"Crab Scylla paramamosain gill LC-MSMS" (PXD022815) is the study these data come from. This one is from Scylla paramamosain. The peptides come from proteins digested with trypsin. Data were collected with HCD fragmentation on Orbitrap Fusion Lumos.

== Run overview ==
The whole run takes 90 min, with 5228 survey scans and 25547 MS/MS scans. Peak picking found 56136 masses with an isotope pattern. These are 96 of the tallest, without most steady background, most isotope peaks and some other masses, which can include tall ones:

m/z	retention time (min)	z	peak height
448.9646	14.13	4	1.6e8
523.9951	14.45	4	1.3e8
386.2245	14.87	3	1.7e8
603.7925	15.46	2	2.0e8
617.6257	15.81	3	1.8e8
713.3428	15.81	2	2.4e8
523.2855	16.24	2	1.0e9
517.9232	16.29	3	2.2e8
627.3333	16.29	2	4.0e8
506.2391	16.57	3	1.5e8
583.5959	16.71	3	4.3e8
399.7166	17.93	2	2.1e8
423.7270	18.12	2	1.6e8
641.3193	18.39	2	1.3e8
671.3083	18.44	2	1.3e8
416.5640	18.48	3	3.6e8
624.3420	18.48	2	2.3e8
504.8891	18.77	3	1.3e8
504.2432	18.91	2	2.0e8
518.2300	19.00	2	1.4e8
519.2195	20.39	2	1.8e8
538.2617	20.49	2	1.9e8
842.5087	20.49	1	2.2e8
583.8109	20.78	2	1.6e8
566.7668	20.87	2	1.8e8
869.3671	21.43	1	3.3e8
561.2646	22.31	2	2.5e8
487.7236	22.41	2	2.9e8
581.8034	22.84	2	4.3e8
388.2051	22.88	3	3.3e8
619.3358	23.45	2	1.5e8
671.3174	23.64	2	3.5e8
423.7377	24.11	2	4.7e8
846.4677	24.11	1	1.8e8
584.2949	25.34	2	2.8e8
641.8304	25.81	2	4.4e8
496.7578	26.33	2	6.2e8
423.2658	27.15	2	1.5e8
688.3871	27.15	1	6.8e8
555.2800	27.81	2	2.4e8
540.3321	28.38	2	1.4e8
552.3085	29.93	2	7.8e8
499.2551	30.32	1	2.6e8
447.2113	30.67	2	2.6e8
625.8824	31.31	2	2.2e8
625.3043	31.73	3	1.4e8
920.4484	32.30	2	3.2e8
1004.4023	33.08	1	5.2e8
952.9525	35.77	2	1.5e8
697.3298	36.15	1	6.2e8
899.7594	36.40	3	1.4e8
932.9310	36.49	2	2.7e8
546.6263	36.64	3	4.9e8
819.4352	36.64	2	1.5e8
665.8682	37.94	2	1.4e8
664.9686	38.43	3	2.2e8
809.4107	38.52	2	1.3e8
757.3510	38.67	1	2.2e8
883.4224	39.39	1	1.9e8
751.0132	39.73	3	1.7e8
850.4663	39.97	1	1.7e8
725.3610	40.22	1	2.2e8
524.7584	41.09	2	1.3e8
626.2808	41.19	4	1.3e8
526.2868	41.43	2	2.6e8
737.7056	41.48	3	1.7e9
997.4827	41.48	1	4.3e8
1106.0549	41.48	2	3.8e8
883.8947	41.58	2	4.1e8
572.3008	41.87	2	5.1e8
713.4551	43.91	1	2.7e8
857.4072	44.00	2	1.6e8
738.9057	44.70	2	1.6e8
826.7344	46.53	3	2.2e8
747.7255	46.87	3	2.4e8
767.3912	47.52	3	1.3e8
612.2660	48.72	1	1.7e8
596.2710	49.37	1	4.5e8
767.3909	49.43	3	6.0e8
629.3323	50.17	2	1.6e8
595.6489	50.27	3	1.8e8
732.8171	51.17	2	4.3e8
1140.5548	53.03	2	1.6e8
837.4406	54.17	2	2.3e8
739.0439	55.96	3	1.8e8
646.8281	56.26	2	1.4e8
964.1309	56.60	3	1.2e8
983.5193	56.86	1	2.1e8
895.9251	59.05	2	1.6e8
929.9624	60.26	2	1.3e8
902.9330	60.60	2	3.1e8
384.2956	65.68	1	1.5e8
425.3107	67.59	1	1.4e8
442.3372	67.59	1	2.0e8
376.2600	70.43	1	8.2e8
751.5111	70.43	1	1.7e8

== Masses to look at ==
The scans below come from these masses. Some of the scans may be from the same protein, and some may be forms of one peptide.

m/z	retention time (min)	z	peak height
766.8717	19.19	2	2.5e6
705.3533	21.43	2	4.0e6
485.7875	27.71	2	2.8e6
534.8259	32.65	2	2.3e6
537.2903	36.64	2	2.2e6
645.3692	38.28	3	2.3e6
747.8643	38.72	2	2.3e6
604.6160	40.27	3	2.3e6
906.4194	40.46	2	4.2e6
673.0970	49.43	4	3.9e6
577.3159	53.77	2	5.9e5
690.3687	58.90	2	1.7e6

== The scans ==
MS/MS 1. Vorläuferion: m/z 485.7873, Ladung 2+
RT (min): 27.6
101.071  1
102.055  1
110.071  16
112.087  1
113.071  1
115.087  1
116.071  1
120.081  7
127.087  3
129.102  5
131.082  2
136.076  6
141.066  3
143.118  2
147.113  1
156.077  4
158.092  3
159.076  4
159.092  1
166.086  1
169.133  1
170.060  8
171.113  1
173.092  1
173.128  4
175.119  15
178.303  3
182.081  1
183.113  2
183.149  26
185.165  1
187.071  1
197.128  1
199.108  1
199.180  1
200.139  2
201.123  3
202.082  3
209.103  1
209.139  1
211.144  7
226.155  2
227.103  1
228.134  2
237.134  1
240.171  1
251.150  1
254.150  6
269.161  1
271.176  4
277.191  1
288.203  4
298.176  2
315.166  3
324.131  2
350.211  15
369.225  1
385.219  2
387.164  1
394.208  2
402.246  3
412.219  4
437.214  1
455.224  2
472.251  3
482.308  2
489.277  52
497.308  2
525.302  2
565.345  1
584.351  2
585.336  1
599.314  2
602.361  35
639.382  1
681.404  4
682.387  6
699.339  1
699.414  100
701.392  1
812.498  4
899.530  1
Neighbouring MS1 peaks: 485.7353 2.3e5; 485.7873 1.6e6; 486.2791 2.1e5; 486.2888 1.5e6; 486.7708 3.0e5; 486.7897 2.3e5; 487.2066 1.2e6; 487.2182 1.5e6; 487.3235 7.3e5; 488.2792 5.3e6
Leading candidate: ASLPISNLR (confident)
Protein: Carboxylic ester hydrolase (O3P69_002067, A0AAW0V6S4)
Peak labels:
imm. R-NH3	112.087
a(2)	131.082
b(2)-H2O	141.066
y(1)-NH3	158.092
b(2)	159.076
int SL-CO	173.128
y(1)	175.119
int SL-H2O	183.113
int LP-CO	183.149
int NL-CO	200.139
int SL	201.123
int SN	202.082
int LP	211.144
int NL	228.134
b(3)-H2O	254.150
y(2)-NH3	271.176
y(2)	288.203
int SLP	298.176
int ISN	315.166
y(6)++	350.211
y(3)-NH3	385.219
y(3)	402.246
int PISN	412.219
y(4)-NH3	472.251
y(4)	489.277
int PISNL	525.302
y(5)-H2O	584.351
y(5)-NH3	585.336
y(5)	602.361
y(6)-H2O	681.404
y(6)-NH3	682.387
y(6)	699.414
y(7)	812.498
y(8)	899.530

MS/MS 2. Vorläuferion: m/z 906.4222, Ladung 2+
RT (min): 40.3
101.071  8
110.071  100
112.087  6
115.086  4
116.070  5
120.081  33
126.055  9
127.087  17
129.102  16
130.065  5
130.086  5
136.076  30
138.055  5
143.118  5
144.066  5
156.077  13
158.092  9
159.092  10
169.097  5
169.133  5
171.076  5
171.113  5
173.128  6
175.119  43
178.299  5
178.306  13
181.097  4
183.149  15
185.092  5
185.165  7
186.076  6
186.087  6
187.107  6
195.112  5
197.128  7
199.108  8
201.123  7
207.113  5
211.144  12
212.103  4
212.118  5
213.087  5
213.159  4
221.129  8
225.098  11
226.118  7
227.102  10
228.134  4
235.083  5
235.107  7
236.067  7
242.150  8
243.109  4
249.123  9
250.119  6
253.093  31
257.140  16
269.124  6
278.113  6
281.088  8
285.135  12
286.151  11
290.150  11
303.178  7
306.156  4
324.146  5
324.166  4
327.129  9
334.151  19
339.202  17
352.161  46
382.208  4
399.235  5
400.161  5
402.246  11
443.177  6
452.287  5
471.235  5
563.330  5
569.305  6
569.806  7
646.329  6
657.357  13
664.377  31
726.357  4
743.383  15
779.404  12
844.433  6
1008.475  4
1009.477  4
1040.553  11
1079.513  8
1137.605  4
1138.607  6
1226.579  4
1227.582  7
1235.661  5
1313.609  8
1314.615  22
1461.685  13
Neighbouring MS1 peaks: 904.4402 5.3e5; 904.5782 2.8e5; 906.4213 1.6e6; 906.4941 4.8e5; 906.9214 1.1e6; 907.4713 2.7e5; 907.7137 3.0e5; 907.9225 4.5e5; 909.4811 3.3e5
Leading candidate: VDHFSFANDDTFLQR (confident)
Protein: Lysosomal Pro-X carboxypeptidase (O3P69_016575, A0AAW0SXZ5)
Peak labels:
imm. Q	101.071
imm. H	110.071
imm. R-NH3	112.087
imm. F	120.081
y(1)-NH3	158.092
y(1)	175.119
a(2)	187.107
y(2)-NH3	286.151
y(2)	303.178
a(3)	324.166
b(3)-H2O	334.151
b(3)	352.161
y(3)-NH3	399.235
int DHF	400.161
y(4)	563.330
y(5)	664.377
y(6)	779.404
y(8)	1008.475
y(8) isotope	1009.477
y(9)	1079.513
y(10)	1226.579
y(11)	1313.609

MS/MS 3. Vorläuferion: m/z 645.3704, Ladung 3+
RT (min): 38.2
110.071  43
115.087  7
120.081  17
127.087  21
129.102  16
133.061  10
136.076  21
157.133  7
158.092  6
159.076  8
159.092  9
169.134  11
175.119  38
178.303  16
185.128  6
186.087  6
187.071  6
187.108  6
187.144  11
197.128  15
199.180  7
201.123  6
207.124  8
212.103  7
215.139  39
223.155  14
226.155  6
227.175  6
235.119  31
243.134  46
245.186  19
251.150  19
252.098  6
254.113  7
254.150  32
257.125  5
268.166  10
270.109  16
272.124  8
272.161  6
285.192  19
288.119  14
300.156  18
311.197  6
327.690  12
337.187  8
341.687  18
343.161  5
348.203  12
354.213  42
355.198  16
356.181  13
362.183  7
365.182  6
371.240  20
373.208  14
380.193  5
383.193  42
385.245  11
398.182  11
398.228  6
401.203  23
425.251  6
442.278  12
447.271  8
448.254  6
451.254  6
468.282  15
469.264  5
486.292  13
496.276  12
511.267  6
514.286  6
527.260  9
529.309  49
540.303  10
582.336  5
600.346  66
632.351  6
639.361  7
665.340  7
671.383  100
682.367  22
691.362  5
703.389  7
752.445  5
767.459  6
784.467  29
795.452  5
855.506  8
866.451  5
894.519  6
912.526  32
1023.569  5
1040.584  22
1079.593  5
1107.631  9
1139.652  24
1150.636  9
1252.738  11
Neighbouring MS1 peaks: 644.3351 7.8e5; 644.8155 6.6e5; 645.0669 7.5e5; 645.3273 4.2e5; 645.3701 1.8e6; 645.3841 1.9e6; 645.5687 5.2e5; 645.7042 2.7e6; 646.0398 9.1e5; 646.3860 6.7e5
Leading candidate: IK(carb)YPHIVQGAIAASAPVR (leaning) or (carb)-IKYPHIVQGAIAASAPVR (doubtful)
The site of the modification is ambiguous.
Protein: Lysosomal Pro-X carboxypeptidase (O3P69_016575, A0AAW0SXZ5)
Peak labels for the first candidate:
imm. H	110.071
imm. Y	136.076
int AI-CO	157.133
y(1)-NH3	158.092
int AS	159.076
int PV-CO	169.134
y(1)	175.119
int AI	185.128
int QG	186.087
int PV	197.128
int PH-CO	207.124
int HI-CO	223.155
int PH	235.119
int HI	251.150
int QGA	257.125
b(2)-NH3	268.166
b(2)	285.192
b(5)++	341.687
int PHI	348.203
y(3)-NH3	354.213
int SAPV	355.198
y(3)	371.240
int YPH	398.182
b(6)++	398.228
y(4)-NH3	425.251
y(4)	442.278
int PHIV	447.271
b(3)	448.254
int YPHI	511.267
y(5)	529.309
b(9)++	540.303
y(6)-H2O	582.336
y(6)	600.346
int PHIVQG	632.351
precursor-H2O+++	639.361
b(5)-NH3	665.340
y(7)	671.383
b(5)	682.367
a(6)	767.459
y(8)	784.467
b(6)	795.452
y(9)	855.506
b(7)	894.519
y(10)	912.526
y(11)	1040.584
b(9)	1079.593
y(12)	1139.652
b(10)	1150.636
y(13)	1252.738

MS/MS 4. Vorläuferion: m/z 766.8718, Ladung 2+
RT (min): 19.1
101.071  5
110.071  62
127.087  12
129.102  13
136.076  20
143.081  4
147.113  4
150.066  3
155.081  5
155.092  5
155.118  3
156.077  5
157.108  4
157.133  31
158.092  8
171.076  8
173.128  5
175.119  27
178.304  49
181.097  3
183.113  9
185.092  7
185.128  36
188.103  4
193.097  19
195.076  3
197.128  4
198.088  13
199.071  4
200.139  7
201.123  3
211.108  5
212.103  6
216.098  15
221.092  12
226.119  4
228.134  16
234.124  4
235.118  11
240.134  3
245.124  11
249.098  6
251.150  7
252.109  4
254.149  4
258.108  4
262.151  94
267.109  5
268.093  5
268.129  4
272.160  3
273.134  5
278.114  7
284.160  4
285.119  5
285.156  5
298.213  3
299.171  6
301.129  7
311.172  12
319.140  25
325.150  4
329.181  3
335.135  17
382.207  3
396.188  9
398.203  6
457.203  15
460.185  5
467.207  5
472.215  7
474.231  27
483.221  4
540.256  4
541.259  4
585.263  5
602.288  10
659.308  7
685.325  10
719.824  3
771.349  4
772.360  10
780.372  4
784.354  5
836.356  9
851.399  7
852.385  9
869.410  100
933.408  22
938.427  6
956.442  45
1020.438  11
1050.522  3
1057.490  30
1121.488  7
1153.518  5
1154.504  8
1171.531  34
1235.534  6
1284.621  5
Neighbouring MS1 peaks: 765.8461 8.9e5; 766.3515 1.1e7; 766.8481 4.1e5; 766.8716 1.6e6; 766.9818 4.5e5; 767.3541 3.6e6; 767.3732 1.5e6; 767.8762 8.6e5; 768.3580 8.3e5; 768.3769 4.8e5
Leading candidate: LAINTSPSM(ox)QPDSR (confident)
Protein: a variant or close relative of Carboxylic ester hydrolase (O3P69_002067, A0AAW0V6S4)
Peak labels:
imm. Q	101.071
y(1)-H2O	157.108
a(2)	157.133
y(1)-NH3	158.092
y(1)	175.119
b(2)	185.128
y(2)-NH3	245.124
y(2)	262.151
b(3)	298.213
int AIN	299.171
int INT-H2O	311.172
int INT	329.181
y(4)-NH3	457.203
int PSM(ox)Q	460.185
y(8)++	467.207
y(4)	474.231
y(5)-NH3	585.263
y(5)	602.288
y(6)-CH4SO	685.325
y(7)-CH4SO	772.360
y(7)	836.356
y(8)-CH4SO	869.410
y(8)	933.408
y(9)-CH4SO	956.442
y(9)	1020.438
y(10)-CH4SO	1057.490
y(10)	1121.488
y(11)-CH4SO	1171.531
y(11)	1235.534
y(12)-CH4SO	1284.621

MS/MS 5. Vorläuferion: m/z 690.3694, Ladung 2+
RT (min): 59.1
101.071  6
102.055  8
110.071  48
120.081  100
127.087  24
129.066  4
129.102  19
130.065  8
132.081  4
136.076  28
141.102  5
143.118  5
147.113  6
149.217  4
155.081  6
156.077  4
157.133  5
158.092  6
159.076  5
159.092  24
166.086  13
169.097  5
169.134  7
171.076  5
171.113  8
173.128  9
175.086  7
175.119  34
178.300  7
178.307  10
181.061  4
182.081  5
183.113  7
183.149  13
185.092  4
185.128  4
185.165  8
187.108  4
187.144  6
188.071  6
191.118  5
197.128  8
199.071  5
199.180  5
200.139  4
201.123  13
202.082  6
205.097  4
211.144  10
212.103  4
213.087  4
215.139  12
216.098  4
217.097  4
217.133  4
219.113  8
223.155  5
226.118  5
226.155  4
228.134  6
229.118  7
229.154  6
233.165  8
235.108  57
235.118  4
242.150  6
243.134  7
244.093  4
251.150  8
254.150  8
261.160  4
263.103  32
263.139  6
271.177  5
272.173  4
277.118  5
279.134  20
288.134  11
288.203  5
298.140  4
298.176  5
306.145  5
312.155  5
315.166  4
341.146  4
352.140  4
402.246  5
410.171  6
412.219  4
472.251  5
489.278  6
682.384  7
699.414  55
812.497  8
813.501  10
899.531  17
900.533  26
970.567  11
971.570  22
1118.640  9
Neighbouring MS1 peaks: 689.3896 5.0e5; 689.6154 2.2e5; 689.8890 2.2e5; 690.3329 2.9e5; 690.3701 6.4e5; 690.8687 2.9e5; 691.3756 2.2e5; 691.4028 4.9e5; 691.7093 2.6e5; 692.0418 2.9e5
Compared with scan 1, this peptide measures about 409.16 Da heavier. Shared peaks include that scan's y(1), y(2), y(3), y(4), y(6), y(7) and y(8).
Leading candidate: DFFASLPISNLR (confident)
Protein: Carboxylic ester hydrolase (O3P69_002067, A0AAW0V6S4)
Peak labels:
imm. F	120.081
y(1)-NH3	158.092
y(1)	175.119
a(2)	235.108
b(2)	263.103
y(2)-NH3	271.177
int FAS-H2O	288.134
y(2)	288.203
int SLP	298.176
int FAS	306.145
int ISN	315.166
y(3)	402.246
b(3)	410.171
int PISN	412.219
y(4)-NH3	472.251
y(4)	489.278
y(6)-NH3	682.384
y(6)	699.414
y(7)	812.497
y(8)	899.531
y(9)	970.567

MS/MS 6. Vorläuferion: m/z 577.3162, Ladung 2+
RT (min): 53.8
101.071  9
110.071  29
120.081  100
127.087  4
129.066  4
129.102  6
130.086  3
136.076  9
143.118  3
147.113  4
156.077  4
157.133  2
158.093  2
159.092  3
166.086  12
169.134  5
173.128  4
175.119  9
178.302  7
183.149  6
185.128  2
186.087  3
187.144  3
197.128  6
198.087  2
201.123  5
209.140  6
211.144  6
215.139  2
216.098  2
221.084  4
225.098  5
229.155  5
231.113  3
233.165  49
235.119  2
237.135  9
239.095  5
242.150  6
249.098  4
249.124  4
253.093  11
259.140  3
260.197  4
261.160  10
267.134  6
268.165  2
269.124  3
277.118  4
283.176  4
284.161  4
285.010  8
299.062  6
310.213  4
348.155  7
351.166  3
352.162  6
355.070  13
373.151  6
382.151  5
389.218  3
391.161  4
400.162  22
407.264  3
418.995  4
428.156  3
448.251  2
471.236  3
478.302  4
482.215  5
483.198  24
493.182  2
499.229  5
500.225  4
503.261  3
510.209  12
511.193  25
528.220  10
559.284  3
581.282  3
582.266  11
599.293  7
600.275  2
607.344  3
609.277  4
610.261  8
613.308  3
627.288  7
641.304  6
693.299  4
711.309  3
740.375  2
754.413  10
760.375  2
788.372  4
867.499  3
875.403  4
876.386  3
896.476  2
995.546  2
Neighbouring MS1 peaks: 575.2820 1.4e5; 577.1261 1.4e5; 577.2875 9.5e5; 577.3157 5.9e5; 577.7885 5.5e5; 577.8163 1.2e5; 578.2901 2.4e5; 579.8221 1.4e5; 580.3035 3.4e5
Leading candidate: AGGTLFEAFLK (confident)
Protein: Carboxylic ester hydrolase (O3P69_002067, A0AAW0V6S4)
Peak labels:
a(2)	101.071
imm. F	120.081
b(2)	129.066
y(1)-H2O	129.102
y(1)-NH3	130.086
y(1)	147.113
a(3)	158.093
b(3)	186.087
int GGT-H2O	198.087
int GGT	216.098
y(2)	260.197
b(4)-H2O	269.124
int FEA	348.155
y(3)	407.264
y(4)	478.302
y(5)	607.344
y(6)	754.413
y(7)	867.499

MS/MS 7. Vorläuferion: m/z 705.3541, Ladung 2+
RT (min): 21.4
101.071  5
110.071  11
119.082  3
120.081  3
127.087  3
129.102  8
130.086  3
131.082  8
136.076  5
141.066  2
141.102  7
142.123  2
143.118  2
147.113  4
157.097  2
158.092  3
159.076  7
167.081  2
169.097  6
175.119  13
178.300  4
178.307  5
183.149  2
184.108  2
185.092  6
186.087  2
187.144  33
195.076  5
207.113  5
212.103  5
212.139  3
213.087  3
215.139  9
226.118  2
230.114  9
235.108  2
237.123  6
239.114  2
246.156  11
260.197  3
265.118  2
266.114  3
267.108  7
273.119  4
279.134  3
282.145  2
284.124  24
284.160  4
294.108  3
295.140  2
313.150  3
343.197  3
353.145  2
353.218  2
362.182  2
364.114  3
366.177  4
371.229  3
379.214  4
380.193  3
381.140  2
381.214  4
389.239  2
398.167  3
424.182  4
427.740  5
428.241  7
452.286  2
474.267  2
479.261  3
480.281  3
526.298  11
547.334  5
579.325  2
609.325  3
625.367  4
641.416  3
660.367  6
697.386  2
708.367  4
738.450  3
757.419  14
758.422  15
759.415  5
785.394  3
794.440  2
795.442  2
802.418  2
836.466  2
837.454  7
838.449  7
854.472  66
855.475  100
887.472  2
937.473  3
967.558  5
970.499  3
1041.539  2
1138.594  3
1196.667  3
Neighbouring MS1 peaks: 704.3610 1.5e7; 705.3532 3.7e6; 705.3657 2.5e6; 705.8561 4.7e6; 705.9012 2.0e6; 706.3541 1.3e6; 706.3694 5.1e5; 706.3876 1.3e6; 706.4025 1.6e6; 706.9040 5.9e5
Leading candidate: SANPADPPSVVEAR (confident)
Protein: Lysosomal Pro-X carboxypeptidase (O3P69_016575, A0AAW0SXZ5)
Peak labels:
a(2)	131.082
b(2)-H2O	141.066
y(1)-NH3	158.092
b(2)	159.076
y(1)	175.119
y(2)	246.156
b(3)	273.119
int PPS	282.145
int PAD	284.124
int PSV	284.160
b(4)-NH3	353.145
y(7)++	379.214
int PPSV	381.214
int NPAD	398.167
b(5)-NH3	424.182
y(8)++	427.740
y(4)	474.267
int PPSVV	480.281
int PPSVVE	609.325
y(6)	660.367
y(7)	757.419
y(8)-H2O	836.466
y(8)-NH3	837.454
y(8)	854.472
Probably mixed in: TITQTQLVHEIK, charge 2, m/z 705.90; its peaks: y(1) 147.113, b(2) 215.139, y(2) 260.197, y(3) 389.239, y(4) 526.298, y(5) 625.367, y(6) 738.450, y(8) 967.558, y(10) 1196.667

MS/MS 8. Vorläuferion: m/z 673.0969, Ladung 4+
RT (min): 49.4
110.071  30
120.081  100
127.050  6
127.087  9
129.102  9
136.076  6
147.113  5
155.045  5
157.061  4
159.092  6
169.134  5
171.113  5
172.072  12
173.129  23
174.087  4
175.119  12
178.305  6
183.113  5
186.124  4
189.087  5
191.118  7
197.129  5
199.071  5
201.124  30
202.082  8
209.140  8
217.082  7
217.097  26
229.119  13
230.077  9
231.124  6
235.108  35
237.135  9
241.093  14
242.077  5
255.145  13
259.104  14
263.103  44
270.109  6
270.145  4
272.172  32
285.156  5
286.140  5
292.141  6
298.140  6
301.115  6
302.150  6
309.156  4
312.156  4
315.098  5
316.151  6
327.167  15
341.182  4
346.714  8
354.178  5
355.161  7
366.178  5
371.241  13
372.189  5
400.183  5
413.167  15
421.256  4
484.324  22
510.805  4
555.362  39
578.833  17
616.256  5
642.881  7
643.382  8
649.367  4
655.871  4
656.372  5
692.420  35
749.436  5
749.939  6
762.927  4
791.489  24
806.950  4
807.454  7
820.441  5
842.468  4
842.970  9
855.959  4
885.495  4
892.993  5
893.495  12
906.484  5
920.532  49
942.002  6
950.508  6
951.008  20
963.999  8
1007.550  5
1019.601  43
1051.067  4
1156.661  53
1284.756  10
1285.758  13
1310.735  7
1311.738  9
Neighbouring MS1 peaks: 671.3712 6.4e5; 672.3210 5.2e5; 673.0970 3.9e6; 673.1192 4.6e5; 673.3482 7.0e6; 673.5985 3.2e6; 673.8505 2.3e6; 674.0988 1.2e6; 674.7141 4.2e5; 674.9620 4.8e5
Leading candidate: unknown

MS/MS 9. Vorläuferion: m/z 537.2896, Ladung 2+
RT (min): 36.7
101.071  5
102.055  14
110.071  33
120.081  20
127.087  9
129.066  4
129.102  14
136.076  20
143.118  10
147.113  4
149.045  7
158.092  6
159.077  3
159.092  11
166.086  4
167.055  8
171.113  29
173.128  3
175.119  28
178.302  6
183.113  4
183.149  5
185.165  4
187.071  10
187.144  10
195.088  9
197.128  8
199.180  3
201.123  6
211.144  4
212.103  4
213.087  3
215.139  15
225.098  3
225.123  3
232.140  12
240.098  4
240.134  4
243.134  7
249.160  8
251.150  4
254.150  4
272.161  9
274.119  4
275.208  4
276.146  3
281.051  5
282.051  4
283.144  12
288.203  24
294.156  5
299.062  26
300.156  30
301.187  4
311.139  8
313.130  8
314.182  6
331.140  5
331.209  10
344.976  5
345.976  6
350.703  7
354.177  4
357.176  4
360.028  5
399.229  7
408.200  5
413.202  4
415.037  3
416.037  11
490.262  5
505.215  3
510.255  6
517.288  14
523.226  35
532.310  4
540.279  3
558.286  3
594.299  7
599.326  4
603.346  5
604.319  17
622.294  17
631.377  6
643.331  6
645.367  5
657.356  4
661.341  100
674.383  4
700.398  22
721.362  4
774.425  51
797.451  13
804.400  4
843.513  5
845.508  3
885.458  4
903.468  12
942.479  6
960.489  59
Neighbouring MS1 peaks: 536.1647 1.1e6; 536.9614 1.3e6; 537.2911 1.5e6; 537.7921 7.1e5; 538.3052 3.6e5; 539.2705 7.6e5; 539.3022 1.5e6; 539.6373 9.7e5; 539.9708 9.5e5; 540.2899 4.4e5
Leading candidate: LGELGSWVGR (confident)
Protein: Mitochondrial ATP synthase F chain (O3P69_001614, A0AAW0V2Q0)
Peak labels:
imm. E	102.055
a(2)	143.118
y(1)-NH3	158.092
int GE-CO	159.077
imm. W	159.092
b(2)	171.113
y(1)	175.119
int GE	187.071
int EL-CO	215.139
int EL-H2O	225.123
y(2)	232.140
int EL	243.134
a(3)	272.161
int SW	274.119
b(3)	300.156
int GSW-H2O	313.130
y(3)-NH3	314.182
int GSW	331.140
y(3)	331.209
int GELG	357.176
y(4)	517.288
y(5)	604.319
y(6)-H2O	643.331
y(6)	661.341
y(7)	774.425
y(8)-H2O	885.458
y(8)	903.468
y(9)-H2O	942.479
y(9)	960.489

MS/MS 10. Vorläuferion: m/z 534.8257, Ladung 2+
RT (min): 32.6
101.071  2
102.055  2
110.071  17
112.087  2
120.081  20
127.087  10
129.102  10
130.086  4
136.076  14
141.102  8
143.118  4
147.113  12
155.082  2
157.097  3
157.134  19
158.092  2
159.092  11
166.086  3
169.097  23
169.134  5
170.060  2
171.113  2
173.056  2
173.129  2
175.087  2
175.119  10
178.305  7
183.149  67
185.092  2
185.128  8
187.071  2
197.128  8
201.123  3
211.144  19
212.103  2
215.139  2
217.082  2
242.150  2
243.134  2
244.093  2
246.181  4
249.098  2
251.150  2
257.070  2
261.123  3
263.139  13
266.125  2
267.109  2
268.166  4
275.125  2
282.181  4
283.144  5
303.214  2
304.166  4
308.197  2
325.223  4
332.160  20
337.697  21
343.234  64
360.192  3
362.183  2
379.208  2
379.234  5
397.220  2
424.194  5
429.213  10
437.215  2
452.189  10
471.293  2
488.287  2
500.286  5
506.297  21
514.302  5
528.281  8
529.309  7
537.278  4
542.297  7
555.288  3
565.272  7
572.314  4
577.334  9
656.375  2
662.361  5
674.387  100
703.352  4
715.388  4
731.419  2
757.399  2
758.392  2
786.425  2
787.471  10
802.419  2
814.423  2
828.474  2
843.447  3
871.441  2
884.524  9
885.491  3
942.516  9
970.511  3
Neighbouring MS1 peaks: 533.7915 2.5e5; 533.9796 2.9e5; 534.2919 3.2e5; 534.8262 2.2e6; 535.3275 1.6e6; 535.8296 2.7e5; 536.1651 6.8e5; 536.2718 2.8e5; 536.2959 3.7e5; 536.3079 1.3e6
Leading candidate: LAPLPAYPVK (confident)
Protein: Lysosomal Pro-X carboxypeptidase (O3P69_016575, A0AAW0SXZ5)
Peak labels:
y(1)-H2O	129.102
y(1)-NH3	130.086
imm. Y	136.076
y(1)	147.113
a(2)	157.134
b(2)	185.128
y(2)	246.181
b(3)	282.181
int PLP	308.197
y(3)-H2O	325.223
int PAY	332.160
y(6)++	337.697
y(3)	343.234
int YPV	360.192
int APLP	379.234
int PAYP	429.213
y(4)-H2O	488.287
y(4)	506.297
int PAYPV	528.281
int PLPAY	542.297
y(5)	577.334
y(6)	674.387
y(7)	787.471
y(8)	884.524

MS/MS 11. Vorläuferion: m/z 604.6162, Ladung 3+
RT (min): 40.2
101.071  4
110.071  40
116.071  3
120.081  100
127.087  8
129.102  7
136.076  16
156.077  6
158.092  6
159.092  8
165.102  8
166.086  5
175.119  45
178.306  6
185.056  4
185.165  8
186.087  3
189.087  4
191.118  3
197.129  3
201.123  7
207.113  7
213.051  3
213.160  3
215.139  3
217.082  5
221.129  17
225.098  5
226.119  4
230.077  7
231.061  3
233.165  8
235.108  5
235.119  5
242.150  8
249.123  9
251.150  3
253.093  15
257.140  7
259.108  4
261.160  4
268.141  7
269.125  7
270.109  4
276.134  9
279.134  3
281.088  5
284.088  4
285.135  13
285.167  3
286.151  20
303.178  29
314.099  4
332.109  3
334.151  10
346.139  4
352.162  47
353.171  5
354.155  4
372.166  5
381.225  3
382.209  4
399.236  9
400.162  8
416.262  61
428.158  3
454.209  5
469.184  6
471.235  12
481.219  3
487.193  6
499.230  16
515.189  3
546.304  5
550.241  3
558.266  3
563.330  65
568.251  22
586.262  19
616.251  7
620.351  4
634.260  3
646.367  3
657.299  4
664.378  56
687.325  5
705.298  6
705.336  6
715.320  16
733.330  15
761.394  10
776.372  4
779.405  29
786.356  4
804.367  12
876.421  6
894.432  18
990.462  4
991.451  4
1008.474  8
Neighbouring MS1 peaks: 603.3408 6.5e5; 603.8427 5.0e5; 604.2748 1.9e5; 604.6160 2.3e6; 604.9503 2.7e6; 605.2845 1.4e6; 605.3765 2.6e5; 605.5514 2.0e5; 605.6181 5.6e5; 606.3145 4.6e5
The same neutral mass as scan 2, at another charge and at about the same time. The peaks in common include that scan's b(3), y(1), y(2), y(4), y(5), y(6) and y(8).
Leading candidate: VDHFSFANDDTFLQR (confident)
Protein: Lysosomal Pro-X carboxypeptidase (O3P69_016575, A0AAW0SXZ5)
Peak labels:
imm. Q	101.071
imm. H	110.071
imm. F	120.081
y(1)-NH3	158.092
y(1)	175.119
int AN	186.087
int DT-CO	189.087
int FS-CO	207.113
int DT	217.082
int TF-CO	221.129
int DH-CO	225.098
int ND	230.077
int DD	231.061
int FL-CO	233.165
int FS	235.108
int LQ	242.150
int TF	249.123
int DH	253.093
int HF-CO	257.140
int FL	261.160
int HF	285.135
y(2)-H2O	285.167
y(2)-NH3	286.151
y(2)	303.178
int DDT-H2O	314.099
int DDT	332.109
b(3)-H2O	334.151
b(3)	352.162
int HFS-H2O	354.155
int HFS	372.166
y(3)-NH3	399.236
int DHF	400.162
y(3)	416.262
a(4)	471.235
b(4)-H2O	481.219
int DHFS	487.193
b(4)	499.230
y(4)-NH3	546.304
a(5)	558.266
y(4)	563.330
b(5)-H2O	568.251
b(5)	586.262
b(11)-H2O++	616.251
y(5)-H2O	646.367
y(5)	664.378
a(6)	705.336
b(6)-H2O	715.320
b(6)	733.330
y(6)-H2O	761.394
a(7)	776.372
y(6)	779.405
b(7)-H2O	786.356
b(7)	804.367
y(7)-H2O	876.421
y(7)	894.432
y(8)-H2O	990.462
y(8)-NH3	991.451
y(8)	1008.474

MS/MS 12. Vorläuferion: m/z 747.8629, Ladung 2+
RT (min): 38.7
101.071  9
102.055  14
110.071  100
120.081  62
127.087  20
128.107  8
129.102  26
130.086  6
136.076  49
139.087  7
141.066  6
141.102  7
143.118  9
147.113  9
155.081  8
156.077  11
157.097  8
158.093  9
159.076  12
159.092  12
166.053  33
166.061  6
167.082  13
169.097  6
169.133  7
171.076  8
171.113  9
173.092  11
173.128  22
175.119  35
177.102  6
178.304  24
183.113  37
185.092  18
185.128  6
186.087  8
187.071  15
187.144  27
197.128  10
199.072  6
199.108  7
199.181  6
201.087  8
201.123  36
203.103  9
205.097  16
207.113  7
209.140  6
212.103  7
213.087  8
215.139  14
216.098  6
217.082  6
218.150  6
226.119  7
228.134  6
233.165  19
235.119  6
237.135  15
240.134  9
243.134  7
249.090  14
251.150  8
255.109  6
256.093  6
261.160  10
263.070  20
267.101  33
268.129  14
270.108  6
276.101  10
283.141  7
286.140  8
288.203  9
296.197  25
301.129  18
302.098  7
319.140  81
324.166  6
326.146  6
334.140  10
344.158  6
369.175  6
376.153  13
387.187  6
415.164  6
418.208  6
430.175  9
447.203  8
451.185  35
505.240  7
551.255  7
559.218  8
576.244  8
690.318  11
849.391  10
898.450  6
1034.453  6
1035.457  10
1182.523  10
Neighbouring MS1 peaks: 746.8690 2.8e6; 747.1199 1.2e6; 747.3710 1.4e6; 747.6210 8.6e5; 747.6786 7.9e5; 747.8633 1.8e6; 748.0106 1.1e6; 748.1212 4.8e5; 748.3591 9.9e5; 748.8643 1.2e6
Leading candidate: VTIFGESAGGASVHY (fairly confident)
Protein: Carboxylic ester hydrolase (O3P69_002067, A0AAW0V6S4)
Peak labels:
imm. E	102.055
imm. H	110.071
imm. F	120.081
imm. Y	136.076
a(2)	173.128
b(2)-H2O	183.113
int AGG	186.087
b(2)	201.123
int SAG	216.098
b(3)-H2O	296.197
y(2)-H2O	301.129
y(2)	319.140
int SVH	324.166
int FGE	334.140
y(3)	418.208
y(4)	505.240
y(7)	690.318
y(11)	1034.453

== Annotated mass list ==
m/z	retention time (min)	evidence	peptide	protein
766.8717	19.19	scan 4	LAINTSPSM(ox)QPDSR	a variant or close relative of Carboxylic ester hydrolase (A0AAW0V6S4)
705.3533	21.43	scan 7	SANPADPPSVVEAR	Lysosomal Pro-X carboxypeptidase (A0AAW0SXZ5)
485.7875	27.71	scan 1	ASLPISNLR	Carboxylic ester hydrolase (A0AAW0V6S4)
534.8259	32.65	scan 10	LAPLPAYPVK	Lysosomal Pro-X carboxypeptidase (A0AAW0SXZ5)
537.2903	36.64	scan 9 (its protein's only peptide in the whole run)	LGELGSWVGR	Mitochondrial ATP synthase F chain (A0AAW0V2Q0) (rests on one peptide)
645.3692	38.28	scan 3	IK(carb)YPHIVQGAIAASAPVR (site uncertain)	Lysosomal Pro-X carboxypeptidase (A0AAW0SXZ5)
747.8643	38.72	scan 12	VTIFGESAGGASVHY	Carboxylic ester hydrolase (A0AAW0V6S4)
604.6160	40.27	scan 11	VDHFSFANDDTFLQR	Lysosomal Pro-X carboxypeptidase (A0AAW0SXZ5)
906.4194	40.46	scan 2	VDHFSFANDDTFLQR	Lysosomal Pro-X carboxypeptidase (A0AAW0SXZ5)
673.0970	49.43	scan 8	unknown	-
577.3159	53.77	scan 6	AGGTLFEAFLK	Carboxylic ester hydrolase (A0AAW0V6S4)
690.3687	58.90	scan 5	DFFASLPISNLR	Carboxylic ester hydrolase (A0AAW0V6S4)

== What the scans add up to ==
- Scans 1, 4, 5, 6 and 12: 5 peptides of Carboxylic ester hydrolase (O3P69_002067, A0AAW0V6S4) or of its close relatives.
- Scans 2, 3, 7, 10 and 11: 4 peptides of Lysosomal Pro-X carboxypeptidase (O3P69_016575, A0AAW0SXZ5). These scans cover residues 34-48, 167-184, 248-257 and 411-424 of its 443 residues.